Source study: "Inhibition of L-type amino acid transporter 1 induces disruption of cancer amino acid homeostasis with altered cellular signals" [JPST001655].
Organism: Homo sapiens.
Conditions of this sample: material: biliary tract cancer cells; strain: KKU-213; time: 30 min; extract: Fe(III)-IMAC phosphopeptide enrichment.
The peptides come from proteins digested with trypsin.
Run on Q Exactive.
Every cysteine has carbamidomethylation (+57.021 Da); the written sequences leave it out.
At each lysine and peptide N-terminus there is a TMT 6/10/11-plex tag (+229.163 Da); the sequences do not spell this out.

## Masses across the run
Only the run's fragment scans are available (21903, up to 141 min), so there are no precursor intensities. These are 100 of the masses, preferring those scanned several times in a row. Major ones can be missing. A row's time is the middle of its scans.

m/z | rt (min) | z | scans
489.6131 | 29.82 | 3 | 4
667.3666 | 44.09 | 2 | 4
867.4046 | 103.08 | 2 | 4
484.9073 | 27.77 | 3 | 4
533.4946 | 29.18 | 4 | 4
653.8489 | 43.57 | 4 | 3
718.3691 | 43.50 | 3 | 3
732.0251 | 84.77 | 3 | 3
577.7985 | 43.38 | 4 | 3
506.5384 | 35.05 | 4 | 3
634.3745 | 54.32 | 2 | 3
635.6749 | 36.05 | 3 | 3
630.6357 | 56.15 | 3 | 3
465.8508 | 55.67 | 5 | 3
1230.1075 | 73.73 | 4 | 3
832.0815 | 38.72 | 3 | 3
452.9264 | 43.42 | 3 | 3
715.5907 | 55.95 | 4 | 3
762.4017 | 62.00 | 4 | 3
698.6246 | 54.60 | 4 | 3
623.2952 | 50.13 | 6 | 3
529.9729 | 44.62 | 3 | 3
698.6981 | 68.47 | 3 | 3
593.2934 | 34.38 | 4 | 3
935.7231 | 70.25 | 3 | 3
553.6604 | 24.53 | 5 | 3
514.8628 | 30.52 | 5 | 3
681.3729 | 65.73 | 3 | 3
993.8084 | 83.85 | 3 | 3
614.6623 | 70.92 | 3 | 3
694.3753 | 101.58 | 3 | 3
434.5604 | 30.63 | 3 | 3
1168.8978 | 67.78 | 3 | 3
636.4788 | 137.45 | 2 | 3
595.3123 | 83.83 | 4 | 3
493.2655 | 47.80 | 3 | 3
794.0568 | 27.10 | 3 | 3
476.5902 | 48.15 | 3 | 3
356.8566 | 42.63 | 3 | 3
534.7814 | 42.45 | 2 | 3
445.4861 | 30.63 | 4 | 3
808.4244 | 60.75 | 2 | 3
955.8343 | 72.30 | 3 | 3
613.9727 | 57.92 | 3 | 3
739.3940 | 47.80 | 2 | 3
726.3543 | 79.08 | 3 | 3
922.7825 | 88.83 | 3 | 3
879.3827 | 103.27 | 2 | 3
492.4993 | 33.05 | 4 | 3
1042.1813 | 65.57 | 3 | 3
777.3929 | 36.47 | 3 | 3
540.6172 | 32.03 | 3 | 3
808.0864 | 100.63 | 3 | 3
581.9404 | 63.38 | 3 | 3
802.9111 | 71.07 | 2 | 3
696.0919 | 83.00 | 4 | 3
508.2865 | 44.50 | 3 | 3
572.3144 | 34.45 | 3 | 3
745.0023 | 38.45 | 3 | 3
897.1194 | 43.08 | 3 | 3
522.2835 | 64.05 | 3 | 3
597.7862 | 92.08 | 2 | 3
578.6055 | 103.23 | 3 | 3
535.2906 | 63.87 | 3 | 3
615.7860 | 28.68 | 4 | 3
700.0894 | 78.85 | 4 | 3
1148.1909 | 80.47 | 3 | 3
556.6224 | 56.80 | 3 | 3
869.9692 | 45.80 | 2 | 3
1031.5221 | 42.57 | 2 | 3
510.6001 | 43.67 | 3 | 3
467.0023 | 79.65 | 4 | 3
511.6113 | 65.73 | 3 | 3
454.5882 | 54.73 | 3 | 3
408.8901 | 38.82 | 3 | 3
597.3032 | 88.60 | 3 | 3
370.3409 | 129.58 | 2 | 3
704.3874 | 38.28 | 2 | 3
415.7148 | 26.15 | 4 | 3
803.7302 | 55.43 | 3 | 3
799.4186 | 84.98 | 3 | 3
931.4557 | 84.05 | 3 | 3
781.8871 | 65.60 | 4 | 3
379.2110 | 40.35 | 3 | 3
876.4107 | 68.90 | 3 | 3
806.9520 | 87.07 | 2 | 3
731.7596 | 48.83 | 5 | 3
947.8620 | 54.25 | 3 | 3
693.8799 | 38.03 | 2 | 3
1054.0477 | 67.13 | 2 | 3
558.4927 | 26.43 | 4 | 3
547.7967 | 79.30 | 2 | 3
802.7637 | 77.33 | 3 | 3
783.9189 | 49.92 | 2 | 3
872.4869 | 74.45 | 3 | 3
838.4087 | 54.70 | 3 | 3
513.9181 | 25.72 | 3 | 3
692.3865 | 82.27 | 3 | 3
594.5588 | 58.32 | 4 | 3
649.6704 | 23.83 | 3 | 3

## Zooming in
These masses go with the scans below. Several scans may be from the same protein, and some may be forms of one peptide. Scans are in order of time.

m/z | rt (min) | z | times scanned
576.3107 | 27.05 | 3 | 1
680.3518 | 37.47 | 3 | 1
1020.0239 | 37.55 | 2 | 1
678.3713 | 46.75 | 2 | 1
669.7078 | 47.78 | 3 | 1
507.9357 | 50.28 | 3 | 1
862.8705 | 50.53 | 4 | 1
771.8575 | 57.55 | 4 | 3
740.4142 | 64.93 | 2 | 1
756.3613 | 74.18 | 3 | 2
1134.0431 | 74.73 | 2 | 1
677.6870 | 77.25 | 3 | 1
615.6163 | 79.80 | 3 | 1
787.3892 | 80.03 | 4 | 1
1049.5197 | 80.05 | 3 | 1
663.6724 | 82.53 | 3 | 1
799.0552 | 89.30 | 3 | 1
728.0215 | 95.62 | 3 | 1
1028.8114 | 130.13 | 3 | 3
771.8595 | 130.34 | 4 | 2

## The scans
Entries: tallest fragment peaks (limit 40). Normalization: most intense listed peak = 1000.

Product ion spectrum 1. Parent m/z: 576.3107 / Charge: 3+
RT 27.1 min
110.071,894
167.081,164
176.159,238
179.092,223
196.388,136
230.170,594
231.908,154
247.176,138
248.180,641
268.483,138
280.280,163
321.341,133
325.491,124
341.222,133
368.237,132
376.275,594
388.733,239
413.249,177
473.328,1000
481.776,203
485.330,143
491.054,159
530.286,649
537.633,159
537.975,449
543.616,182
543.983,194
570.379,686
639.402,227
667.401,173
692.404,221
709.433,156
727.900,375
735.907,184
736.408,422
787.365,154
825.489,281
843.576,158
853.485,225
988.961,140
Putative peptide: RVSHGSHS[Phospho]PPK
Assignment confidence: confident
Source protein: Microcephalin (MCPH1, Q8NEM0)
Explained peaks: 376.275 -> y1, 473.328 -> y2, 570.379 -> y3, 709.433 -> b4, 853.485 -> b6, 639.402 -> y4-H3PO4, 388.733 -> y5-H3PO4++, 692.404 -> b4-NH3, 530.286 -> b8-H3PO4++, 825.489 -> a6, 110.071 -> immonium H, 230.170 -> tag ion

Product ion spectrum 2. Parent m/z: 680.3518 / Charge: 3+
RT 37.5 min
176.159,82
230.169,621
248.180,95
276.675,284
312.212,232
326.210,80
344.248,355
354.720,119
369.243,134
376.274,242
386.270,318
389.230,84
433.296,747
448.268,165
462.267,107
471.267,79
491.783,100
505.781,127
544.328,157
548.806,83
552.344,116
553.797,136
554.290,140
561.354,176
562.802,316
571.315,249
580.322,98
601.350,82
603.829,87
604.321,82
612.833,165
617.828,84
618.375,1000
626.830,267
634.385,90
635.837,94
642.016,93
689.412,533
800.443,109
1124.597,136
Putative peptide: RPS[Phospho]VGSQSNQAGQGK
Assignment confidence: confident
Source protein: Histone lysine demethylase PHF8 (PHF8, Q9UPP1)
Explained peaks: 376.274 -> y1, 433.296 -> y2, 561.354 -> y3, 618.375 -> y4, 689.412 -> y5, 386.270 -> b1, 544.328 -> y3-NH3, 601.350 -> y4-NH3, 800.443 -> y6-NH3, 552.344 -> b3-H3PO4, 276.675 -> b3-H3PO4++, 326.210 -> b4-H3PO4++, 354.720 -> b5-H3PO4++, 462.267 -> b7-H3PO4++, 505.781 -> b8-H3PO4++, 1124.597 -> b9-H3PO4, 562.802 -> b9-H3PO4++, 626.830 -> b10-H3PO4++, 230.169 -> tag ion

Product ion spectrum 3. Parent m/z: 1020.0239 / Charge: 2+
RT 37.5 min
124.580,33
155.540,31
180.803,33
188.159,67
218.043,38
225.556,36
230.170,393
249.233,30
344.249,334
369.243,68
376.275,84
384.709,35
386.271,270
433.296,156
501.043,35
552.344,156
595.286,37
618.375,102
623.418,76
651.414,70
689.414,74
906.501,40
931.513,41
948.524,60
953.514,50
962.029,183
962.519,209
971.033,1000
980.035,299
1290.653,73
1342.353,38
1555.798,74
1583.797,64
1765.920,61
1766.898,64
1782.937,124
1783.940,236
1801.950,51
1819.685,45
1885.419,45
The same neutral mass as scan 2, in a different charge state and at about the same time. The peaks in common include scan 2's b1, y1, y2, y4 and y5.
Putative peptide: RPS[Phospho]VGSQSNQAGQGK
Assignment confidence: probable
Source protein: Histone lysine demethylase PHF8 (PHF8, Q9UPP1)
Explained peaks: 376.275 -> y1, 433.296 -> y2, 618.375 -> y4, 689.414 -> y5, 931.513 -> y7, 1290.653 -> y11, 386.271 -> b1, 1555.798 -> y14-H3PO4, 552.344 -> b3-H3PO4, 651.414 -> b4-H3PO4, 971.033 -> p-H3PO4++, 230.170 -> tag ion

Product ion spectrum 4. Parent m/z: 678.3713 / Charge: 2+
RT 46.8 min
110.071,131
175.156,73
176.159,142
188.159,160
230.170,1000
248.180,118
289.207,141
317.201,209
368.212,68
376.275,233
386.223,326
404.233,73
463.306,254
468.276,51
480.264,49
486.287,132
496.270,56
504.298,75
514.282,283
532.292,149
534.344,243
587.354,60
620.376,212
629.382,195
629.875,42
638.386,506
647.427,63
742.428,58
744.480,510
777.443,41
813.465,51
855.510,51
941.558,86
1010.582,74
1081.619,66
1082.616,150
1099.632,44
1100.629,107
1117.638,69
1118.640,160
Putative peptide: SS[Phospho]QPLASK
Assignment confidence: confident
Source protein: High mobility group protein HMG-I/HMG-Y (HMGA1, P17096)
Explained peaks: 376.275 -> y1, 463.306 -> y2, 534.344 -> y3, 647.427 -> y4, 744.480 -> y5, 317.201 -> b1, 855.510 -> y6-NH3, 941.558 -> y7-H3PO4, 386.223 -> b2-H3PO4, 514.282 -> b3-H3PO4, 289.207 -> a1, 629.382 -> p-H3PO4++, 230.170 -> tag ion

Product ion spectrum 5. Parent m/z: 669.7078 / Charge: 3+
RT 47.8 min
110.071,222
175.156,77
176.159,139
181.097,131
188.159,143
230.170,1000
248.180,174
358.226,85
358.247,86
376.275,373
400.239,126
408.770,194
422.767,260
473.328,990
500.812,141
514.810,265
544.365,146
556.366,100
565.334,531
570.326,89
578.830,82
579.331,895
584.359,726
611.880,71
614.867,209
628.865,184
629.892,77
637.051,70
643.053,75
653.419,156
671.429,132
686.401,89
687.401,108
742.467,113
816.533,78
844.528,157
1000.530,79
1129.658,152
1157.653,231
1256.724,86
Putative peptide: QKEPSEVPT[Phospho]PK
Assignment confidence: confident
Source protein: High mobility group protein HMG-I/HMG-Y (HMGA1, P17096)
Explained peaks: 376.275 -> y1, 473.328 -> y2, 358.226 -> b1, 358.247 -> b2++, 844.528 -> b3, 422.767 -> b3++, 514.810 -> b5++, 1157.653 -> b6, 579.331 -> b6++, 1256.724 -> b7, 628.865 -> b7++, 556.366 -> y3-H3PO4, 653.419 -> y4-H3PO4, 570.326 -> b6-H2O++, 816.533 -> a3, 1129.658 -> a6, 637.051 -> p-H3PO4+++, 584.359 -> internal KEP, 230.170 -> tag ion

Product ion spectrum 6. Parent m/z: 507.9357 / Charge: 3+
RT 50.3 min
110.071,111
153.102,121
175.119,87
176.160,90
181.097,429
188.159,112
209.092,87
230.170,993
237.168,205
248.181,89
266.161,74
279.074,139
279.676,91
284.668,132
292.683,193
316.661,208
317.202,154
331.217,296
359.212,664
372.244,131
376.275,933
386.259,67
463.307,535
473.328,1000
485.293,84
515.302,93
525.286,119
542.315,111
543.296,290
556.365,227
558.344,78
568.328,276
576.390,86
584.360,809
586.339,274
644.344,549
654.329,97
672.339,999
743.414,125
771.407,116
Compared with scan 5, the neutral mass is about 485.32 Da lighter. Recurring here: scan 5's y1 and y2. Moved by the same mass: that scan's b3 to 359.212 (b1 here), b6 to 672.339 (b4 here), b7 to 771.407 (b5 here).
Putative peptide: EPSEVPT[Phospho]PK
Assignment confidence: confident
Source protein: High mobility group protein HMG-I/HMG-Y (HMGA1, P17096)
Explained peaks: 376.275 -> y1, 473.328 -> y2, 237.168 -> y2++, 359.212 -> b1, 543.296 -> b3, 672.339 -> b4, 771.407 -> b5, 556.365 -> y3-H3PO4, 525.286 -> b3-H2O, 654.329 -> b4-H2O, 331.217 -> a1, 515.302 -> a3, 644.344 -> a4, 743.414 -> a5, 279.074 -> internal PT[Phospho], 230.170 -> tag ion

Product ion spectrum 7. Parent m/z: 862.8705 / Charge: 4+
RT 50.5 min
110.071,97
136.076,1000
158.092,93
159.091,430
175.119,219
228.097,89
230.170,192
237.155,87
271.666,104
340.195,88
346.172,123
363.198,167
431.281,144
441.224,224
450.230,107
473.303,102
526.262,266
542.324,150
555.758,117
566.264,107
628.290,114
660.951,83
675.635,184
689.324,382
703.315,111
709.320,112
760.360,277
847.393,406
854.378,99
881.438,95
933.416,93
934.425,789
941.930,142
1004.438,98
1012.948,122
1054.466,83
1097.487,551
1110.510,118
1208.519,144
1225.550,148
Putative peptide: SRS[Phospho]HSDNDRPNCSWNTQYSSAYYTSR
Assignment confidence: confident
Source protein: Isoform 3 of Serine/arginine-rich splicing factor 10 (SRSF10, O75494-3)
Explained peaks: 175.119 -> y1, 363.198 -> y3, 526.262 -> y4, 689.324 -> y5, 760.360 -> y6, 847.393 -> y7, 934.425 -> y8, 1097.487 -> y9, 1225.550 -> y10, 473.303 -> b2, 237.155 -> b2++, 158.092 -> y1-NH3, 346.172 -> y3-NH3, 1208.519 -> y10-NH3, 542.324 -> b3-H3PO4, 271.666 -> b3-H3PO4++, 340.195 -> b4-H3PO4++, 881.438 -> b6-H3PO4, 441.224 -> b6-H3PO4++, 1110.510 -> b8-H3PO4, 555.758 -> b8-H3PO4++, 1012.948 -> b15-H3PO4++, 110.071 -> immonium H, 136.076 -> immonium Y, 159.091 -> immonium W, 230.170 -> tag ion

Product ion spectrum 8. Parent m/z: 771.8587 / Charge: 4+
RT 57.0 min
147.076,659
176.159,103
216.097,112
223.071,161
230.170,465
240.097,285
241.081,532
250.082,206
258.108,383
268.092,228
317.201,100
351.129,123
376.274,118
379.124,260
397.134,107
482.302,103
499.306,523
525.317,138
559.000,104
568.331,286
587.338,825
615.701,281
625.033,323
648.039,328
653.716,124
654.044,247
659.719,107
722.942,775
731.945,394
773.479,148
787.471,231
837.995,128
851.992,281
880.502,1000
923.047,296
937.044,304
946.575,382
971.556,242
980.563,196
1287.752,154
Putative peptide: KLEKEEEEGISQES[Phospho]S[Phospho]EEEQ
Assignment confidence: possible
Other candidates: KLEKEEEEGIS[Phospho]QESS[Phospho]EEEQ, unlikely; KLEKEEEEGIS[Phospho]QES[Phospho]SEEEQ, unlikely
The peaks do not settle the modification site.
Source protein: High mobility group protein HMG-I/HMG-Y (HMGA1, P17096)
Explained peaks (top candidate): 147.076 -> y1, 482.302 -> b6+++, 787.471 -> b7++, 525.317 -> b7+++, 851.992 -> b8++, 568.331 -> b8+++, 880.502 -> b9++, 587.338 -> b9+++, 937.044 -> b10++, 625.033 -> b10+++, 980.563 -> b11++, 654.044 -> b11+++, 258.108 -> y2-H2O, 971.556 -> b11-H2O++, 216.097 -> internal SQ, 230.170 -> tag ion

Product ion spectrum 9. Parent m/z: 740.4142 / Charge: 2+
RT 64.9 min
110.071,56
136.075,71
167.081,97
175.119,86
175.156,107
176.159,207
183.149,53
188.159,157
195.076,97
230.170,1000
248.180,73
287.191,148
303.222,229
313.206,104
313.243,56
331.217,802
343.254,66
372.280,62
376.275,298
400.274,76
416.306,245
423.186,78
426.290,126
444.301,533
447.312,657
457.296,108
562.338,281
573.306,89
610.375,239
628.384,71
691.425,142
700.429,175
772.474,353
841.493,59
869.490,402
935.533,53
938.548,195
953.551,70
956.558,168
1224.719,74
Putative peptide: TLPS[Phospho]PIDAK
Assignment confidence: confident
Source protein: DNA-binding protein RFX7 (RFX7, Q2KHR2)
Explained peaks: 376.275 -> y1, 447.312 -> y2, 562.338 -> y3, 772.474 -> y5, 331.217 -> b1, 444.301 -> b2, 841.493 -> y6-H3PO4, 938.548 -> y7-H3PO4, 426.290 -> b2-H2O, 610.375 -> b4-H3PO4, 935.533 -> b7-H3PO4, 303.222 -> a1, 416.306 -> a2, 691.425 -> p-H3PO4++, 230.170 -> tag ion

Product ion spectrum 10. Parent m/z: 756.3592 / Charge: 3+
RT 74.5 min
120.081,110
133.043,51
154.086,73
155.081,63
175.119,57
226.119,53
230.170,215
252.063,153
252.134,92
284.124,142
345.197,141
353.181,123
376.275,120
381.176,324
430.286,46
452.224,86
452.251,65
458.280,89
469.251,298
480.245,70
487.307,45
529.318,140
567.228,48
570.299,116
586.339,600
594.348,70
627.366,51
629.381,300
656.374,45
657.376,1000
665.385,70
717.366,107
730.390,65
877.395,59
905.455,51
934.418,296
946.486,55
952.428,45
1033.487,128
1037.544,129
Putative peptide: DLAGAPPGEVVGCFTPQS[Phospho]R
Assignment confidence: confident
Source protein: Plakophilin-3 (PKP3, Q9Y446)
Explained peaks: 175.119 -> y1, 567.228 -> y4, 345.197 -> b1, 458.280 -> b2, 529.318 -> b3, 586.339 -> b4, 657.376 -> b5, 1037.544 -> b9, 469.251 -> y4-H3PO4, 570.299 -> y5-H3PO4, 717.366 -> y6-H3PO4, 877.395 -> y7-H3PO4, 934.418 -> y8-H3PO4, 1033.487 -> y9-H3PO4, 430.286 -> a2, 629.381 -> a5, 155.081 -> internal PG, 226.119 -> internal PQ, 252.134 -> internal PPG, 284.124 -> internal PGE, 381.176 -> internal PPGE, 480.245 -> internal PPGEV, 120.081 -> immonium F, 133.043 -> immonium C(cam), 230.170 -> tag ion

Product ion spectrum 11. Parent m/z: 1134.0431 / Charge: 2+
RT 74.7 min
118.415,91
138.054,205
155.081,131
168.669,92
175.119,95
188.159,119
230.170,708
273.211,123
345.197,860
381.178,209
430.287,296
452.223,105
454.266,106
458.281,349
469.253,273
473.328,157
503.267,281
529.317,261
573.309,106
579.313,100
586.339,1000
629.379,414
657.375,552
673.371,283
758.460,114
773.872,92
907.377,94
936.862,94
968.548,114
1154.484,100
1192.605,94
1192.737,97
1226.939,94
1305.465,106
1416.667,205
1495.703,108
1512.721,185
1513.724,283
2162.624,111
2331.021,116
The same neutral mass as scan 10, in a different charge state and at about the same time. The peaks in common include that scan's b1, b2, b3, b4, b5 and y1.
Putative peptide: DLAGAPPGEVVGCFTPQS[Phospho]R
Assignment confidence: probable
Other candidates: DLAGAPPGEVVGCFT[Phospho]PQSR, unlikely
The peaks do not settle the modification site.
Source protein: Plakophilin-3 (PKP3, Q9Y446)
Explained peaks (top candidate): 175.119 -> y1, 345.197 -> b1, 458.281 -> b2, 529.317 -> b3, 586.339 -> b4, 657.375 -> b5, 469.253 -> y4-H3PO4, 1512.721 -> y14-H3PO4, 430.287 -> a2, 629.379 -> a5, 155.081 -> internal PG, 381.178 -> internal PPGE, 579.313 -> internal PPGEVV, 230.170 -> tag ion, 1513.724 -> y14-H3PO4 13C

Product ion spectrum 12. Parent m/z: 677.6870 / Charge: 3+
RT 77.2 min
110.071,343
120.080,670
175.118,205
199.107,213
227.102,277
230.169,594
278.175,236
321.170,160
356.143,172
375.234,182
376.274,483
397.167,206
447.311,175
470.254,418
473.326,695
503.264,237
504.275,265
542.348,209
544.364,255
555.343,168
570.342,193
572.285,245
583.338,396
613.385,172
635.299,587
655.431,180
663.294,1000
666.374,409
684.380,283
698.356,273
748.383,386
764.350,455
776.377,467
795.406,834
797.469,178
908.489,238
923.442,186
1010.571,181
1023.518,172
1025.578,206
Putative peptide: GNS[Phospho]LTLIDLPGHESLR
Assignment confidence: confident
Source protein: Signal recognition particle receptor subunit beta (SRPRB, Q9Y5M8)
Explained peaks: 175.118 -> y1, 375.234 -> y3, 504.275 -> y4, 321.170 -> y5++, 698.356 -> y6, 795.406 -> y7, 908.489 -> y8, 1023.518 -> y9, 470.254 -> b3-H3PO4, 583.338 -> b4-H3PO4, 684.380 -> b5-H3PO4, 764.350 -> b5-H2O, 797.469 -> b6-H3PO4, 1025.578 -> b8-H3PO4, 110.071 -> immonium H, 230.169 -> tag ion

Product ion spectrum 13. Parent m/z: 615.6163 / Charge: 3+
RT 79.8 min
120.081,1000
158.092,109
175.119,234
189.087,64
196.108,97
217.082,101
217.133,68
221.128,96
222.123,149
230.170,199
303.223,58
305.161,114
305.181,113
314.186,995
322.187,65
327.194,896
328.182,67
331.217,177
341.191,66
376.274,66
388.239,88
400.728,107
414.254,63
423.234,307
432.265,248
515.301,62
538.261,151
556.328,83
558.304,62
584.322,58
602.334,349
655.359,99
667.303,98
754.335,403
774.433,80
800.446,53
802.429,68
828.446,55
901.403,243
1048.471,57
Putative peptide: TTTS[Phospho]PFFSEDTFR
Assignment confidence: likely
Other candidates: TTT[Phospho]SPFFSEDTFR, unlikely
The peaks do not settle the modification site.
Source protein: Zinc finger protein 827 (ZNF827, Q17R98)
Explained peaks (top candidate): 175.119 -> y1, 322.187 -> y2, 423.234 -> y3, 538.261 -> y4, 667.303 -> y5, 754.335 -> y6, 901.403 -> y7, 1048.471 -> y8, 331.217 -> b1, 432.265 -> b2, 158.092 -> y1-NH3, 305.161 -> y2-NH3, 414.254 -> b2-H2O, 515.301 -> b3-H2O, 602.334 -> b4-H3PO4, 303.223 -> a1, 189.087 -> internal SE-CO, 217.082 -> internal SE, 120.081 -> immonium F, 230.170 -> tag ion

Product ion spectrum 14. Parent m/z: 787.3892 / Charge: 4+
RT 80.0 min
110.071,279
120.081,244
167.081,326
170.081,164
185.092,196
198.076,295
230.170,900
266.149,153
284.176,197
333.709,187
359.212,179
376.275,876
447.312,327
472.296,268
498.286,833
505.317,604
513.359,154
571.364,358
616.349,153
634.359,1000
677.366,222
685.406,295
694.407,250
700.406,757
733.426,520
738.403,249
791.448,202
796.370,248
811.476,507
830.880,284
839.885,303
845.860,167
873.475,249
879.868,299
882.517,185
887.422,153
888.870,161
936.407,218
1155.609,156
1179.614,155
Putative peptide: GAAS[Phospho]PVLQEDHCDSLPSVLQVEEK
Assignment confidence: probable
Source protein: Junction-mediating and -regulatory protein (JMY, Q8N9B5)
Explained peaks: 376.275 -> y1, 505.317 -> y2, 634.359 -> y3, 733.426 -> y4, 888.870 -> b14++, 616.349 -> y3-H2O, 498.286 -> b4-H3PO4, 694.407 -> b6-H3PO4, 1179.614 -> b10-H3PO4, 796.370 -> b13-H3PO4++, 839.885 -> b14-H3PO4++, 879.868 -> b14-H2O++, 936.407 -> b15-H2O++, 167.081 -> internal PS-H2O, 185.092 -> internal PS, 110.071 -> immonium H, 230.170 -> tag ion

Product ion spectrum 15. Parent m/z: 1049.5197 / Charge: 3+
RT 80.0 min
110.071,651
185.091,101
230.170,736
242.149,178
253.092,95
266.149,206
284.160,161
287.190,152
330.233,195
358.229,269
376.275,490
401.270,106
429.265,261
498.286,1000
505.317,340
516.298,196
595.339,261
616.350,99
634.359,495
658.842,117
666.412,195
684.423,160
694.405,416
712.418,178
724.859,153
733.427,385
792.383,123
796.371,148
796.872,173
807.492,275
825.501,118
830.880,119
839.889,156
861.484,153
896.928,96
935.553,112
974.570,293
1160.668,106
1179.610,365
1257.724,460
The same neutral mass as scan 14, at another charge and at about the same time. The peaks in common include scan 14's y1, y2, y3 and y4.
Putative peptide: GAAS[Phospho]PVLQEDHCDSLPSVLQVEEK
Assignment confidence: confident
Source protein: Junction-mediating and -regulatory protein (JMY, Q8N9B5)
Explained peaks: 376.275 -> y1, 505.317 -> y2, 634.359 -> y3, 733.427 -> y4, 861.484 -> y5, 974.570 -> y6, 1160.668 -> y8, 1257.724 -> y9, 287.190 -> b1, 358.229 -> b2, 429.265 -> b3, 792.383 -> b6, 616.350 -> y3-H2O, 498.286 -> b4-H3PO4, 595.339 -> b5-H3PO4, 694.405 -> b6-H3PO4, 807.492 -> b7-H3PO4, 935.553 -> b8-H3PO4, 1179.610 -> b10-H3PO4, 658.842 -> b11-H3PO4++, 796.371 -> b13-H3PO4++, 839.889 -> b14-H3PO4++, 330.233 -> a2, 401.270 -> a3, 185.091 -> internal PS, 242.149 -> internal LQ, 253.092 -> internal DH, 266.149 -> internal PSV-H2O, 284.160 -> internal PSV, 110.071 -> immonium H, 230.170 -> tag ion, 796.872 -> b13-H3PO4++ 13C

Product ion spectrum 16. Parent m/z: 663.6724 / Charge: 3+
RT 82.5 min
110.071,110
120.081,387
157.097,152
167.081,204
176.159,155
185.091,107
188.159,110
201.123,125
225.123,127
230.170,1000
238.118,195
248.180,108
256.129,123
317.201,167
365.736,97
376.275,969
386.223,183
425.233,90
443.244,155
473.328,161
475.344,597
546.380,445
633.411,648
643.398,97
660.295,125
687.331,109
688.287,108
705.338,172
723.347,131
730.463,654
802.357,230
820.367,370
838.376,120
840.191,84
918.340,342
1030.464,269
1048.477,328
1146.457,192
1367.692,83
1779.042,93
Putative peptide: SS[Phospho]GFDDIDLPSAVK
Assignment confidence: confident
Source protein: Plakophilin-3 (PKP3, Q9Y446)
Explained peaks: 376.275 -> y1, 475.344 -> y2, 546.380 -> y3, 633.411 -> y4, 730.463 -> y5, 365.736 -> y5++, 317.201 -> b1, 688.287 -> b4, 918.340 -> b6, 1146.457 -> b8, 386.223 -> b2-H3PO4, 443.244 -> b3-H3PO4, 705.338 -> b5-H3PO4, 820.367 -> b6-H3PO4, 1048.477 -> b8-H3PO4, 660.295 -> a4, 157.097 -> internal PS-CO, 167.081 -> internal PS-H2O, 185.091 -> internal PS, 238.118 -> internal PSA-H2O, 256.129 -> internal PSA, 120.081 -> immonium F, 230.170 -> tag ion

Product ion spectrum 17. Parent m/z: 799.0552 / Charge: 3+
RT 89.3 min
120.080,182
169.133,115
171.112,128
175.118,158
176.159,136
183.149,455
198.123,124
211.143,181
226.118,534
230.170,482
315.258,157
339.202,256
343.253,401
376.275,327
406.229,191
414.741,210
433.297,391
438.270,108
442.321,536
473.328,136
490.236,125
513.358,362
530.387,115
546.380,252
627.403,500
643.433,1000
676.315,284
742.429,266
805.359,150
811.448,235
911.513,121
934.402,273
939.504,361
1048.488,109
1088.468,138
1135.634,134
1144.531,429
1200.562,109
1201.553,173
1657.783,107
Putative peptide: LVANDS[Phospho]QLTPLEEWSNNR
Assignment confidence: confident
Source protein: Outer kinetochore KNL1 complex subunit KNL1 (KNL1, Q8NG31)
Explained peaks: 175.118 -> y1, 490.236 -> y4, 676.315 -> y5, 805.359 -> y6, 934.402 -> y7, 1144.531 -> y9, 343.253 -> b1, 442.321 -> b2, 513.358 -> b3, 627.403 -> b4, 742.429 -> b5, 811.448 -> b6-H3PO4, 939.504 -> b7-H3PO4, 315.258 -> a1, 171.112 -> internal VA, 183.149 -> internal PL-CO, 211.143 -> internal PL, 230.170 -> tag ion

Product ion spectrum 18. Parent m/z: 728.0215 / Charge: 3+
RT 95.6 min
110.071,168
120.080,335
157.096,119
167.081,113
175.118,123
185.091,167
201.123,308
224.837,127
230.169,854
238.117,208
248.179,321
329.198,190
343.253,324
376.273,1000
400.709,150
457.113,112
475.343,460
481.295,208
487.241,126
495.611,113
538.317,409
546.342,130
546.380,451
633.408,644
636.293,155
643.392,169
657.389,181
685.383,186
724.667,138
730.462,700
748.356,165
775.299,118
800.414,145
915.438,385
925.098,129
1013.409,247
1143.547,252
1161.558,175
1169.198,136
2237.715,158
Against scan 16, this peptide measures about 193.05 Da heavier. The peaks in common include scan 16's y1, y2, y3, y4 and y5.
Putative peptide: LS[Phospho]S[Phospho]GFDDIDLPSAVK
Assignment confidence: confident
Source protein: Plakophilin-3 (PKP3, Q9Y446)
Explained peaks: 376.273 -> y1, 475.343 -> y2, 546.380 -> y3, 633.408 -> y4, 730.462 -> y5, 343.253 -> b1, 636.293 -> b4-H3PO4, 1013.409 -> b7-H3PO4, 157.096 -> internal PS-CO, 167.081 -> internal PS-H2O, 185.091 -> internal PS, 120.080 -> immonium F, 230.169 -> tag ion

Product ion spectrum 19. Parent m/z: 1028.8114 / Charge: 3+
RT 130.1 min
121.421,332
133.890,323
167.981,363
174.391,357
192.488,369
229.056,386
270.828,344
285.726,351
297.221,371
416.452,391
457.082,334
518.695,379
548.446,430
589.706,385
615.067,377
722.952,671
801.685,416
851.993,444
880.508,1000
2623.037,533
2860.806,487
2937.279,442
Putative peptide: KLEKEEEEGISQES[Phospho]S[Phospho]EEEQ
Assignment confidence: unlikely
Other candidates: KLEKEEEEGIS[Phospho]QESS[Phospho]EEEQ, unlikely; KLEKEEEEGIS[Phospho]QES[Phospho]SEEEQ, unlikely
The peaks do not settle the modification site.
Source protein: High mobility group protein HMG-I/HMG-Y (HMGA1, P17096), if the peptide is right
Explained peaks (top candidate): 722.952 -> b6++, 851.993 -> b8++, 880.508 -> b9++

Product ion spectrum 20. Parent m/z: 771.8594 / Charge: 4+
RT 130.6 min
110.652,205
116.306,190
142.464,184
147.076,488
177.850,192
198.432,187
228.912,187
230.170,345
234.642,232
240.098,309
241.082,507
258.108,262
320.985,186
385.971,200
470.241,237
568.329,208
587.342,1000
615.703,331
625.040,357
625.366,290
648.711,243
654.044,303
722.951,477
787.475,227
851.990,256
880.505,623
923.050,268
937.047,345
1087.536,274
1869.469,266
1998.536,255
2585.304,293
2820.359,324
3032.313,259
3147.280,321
Putative peptide: KLEKEEEEGISQES[Phospho]S[Phospho]EEEQ
Assignment confidence: possible
Other candidates: KLEKEEEEGIS[Phospho]QESS[Phospho]EEEQ, unlikely; KLEKEEEEGIS[Phospho]QES[Phospho]SEEEQ, unlikely
The peaks do not settle the modification site.
Source protein: High mobility group protein HMG-I/HMG-Y (HMGA1, P17096)
Explained peaks (top candidate): 147.076 -> y1, 722.951 -> b6++, 787.475 -> b7++, 851.990 -> b8++, 568.329 -> b8+++, 880.505 -> b9++, 587.342 -> b9+++, 937.047 -> b10++, 625.040 -> b10+++, 654.044 -> b11+++, 258.108 -> y2-H2O, 230.170 -> tag ion

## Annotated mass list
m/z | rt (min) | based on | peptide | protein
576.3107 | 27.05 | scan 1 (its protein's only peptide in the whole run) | RVSHGSHS[Phospho]PPK | MCPH1 (rests on one peptide)
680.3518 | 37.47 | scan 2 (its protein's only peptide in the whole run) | RPS[Phospho]VGSQSNQAGQGK | PHF8 (rests on one peptide)
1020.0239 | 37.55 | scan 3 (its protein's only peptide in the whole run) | RPS[Phospho]VGSQSNQAGQGK | PHF8 (rests on one peptide)
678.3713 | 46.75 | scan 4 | SS[Phospho]QPLASK | HMGA1
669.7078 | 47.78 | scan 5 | QKEPSEVPT[Phospho]PK | HMGA1
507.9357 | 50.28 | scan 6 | EPSEVPT[Phospho]PK | HMGA1
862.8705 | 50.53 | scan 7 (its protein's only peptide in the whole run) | SRS[Phospho]HSDNDRPNCSWNTQYSSAYYTSR | SRSF10 (rests on one peptide)
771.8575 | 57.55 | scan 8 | KLEKEEEEGISQES[Phospho]S[Phospho]EEEQ (site uncertain) | HMGA1
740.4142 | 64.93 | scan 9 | TLPS[Phospho]PIDAK | RFX7
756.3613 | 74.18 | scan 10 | DLAGAPPGEVVGCFTPQS[Phospho]R | PKP3
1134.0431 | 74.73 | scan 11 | DLAGAPPGEVVGCFTPQS[Phospho]R (site uncertain) | PKP3
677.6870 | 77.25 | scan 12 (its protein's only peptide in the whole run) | GNS[Phospho]LTLIDLPGHESLR | SRPRB (rests on one peptide)
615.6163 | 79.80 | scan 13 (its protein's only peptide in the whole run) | TTTS[Phospho]PFFSEDTFR (site uncertain) | ZNF827 (rests on one peptide)
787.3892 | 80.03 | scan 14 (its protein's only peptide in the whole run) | GAAS[Phospho]PVLQEDHCDSLPSVLQVEEK | JMY (rests on one peptide)
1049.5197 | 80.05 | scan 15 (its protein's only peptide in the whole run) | GAAS[Phospho]PVLQEDHCDSLPSVLQVEEK | JMY (rests on one peptide)
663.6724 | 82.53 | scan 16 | SS[Phospho]GFDDIDLPSAVK | PKP3
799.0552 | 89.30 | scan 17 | LVANDS[Phospho]QLTPLEEWSNNR | KNL1
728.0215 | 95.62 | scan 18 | LS[Phospho]S[Phospho]GFDDIDLPSAVK | PKP3
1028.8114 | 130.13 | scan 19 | KLEKEEEEGISQES[Phospho]S[Phospho]EEEQ (only a guess) | HMGA1, if the peptide is right
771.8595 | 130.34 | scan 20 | KLEKEEEEGISQES[Phospho]S[Phospho]EEEQ (site uncertain) | HMGA1

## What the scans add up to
- Scans 4, 5, 6, 8 and 20: 4 peptides of High mobility group protein HMG-I/HMG-Y (HMGA1, P17096). These scans cover residues 8-15, 45-55 and 89-107 of its 107 residues. Scan 19 may belong here too.
- Scans 10, 11, 16 and 18: 3 peptides of Plakophilin-3 (PKP3, Q9Y446). These scans cover residues 312-326 and 557-575 of its 797 residues.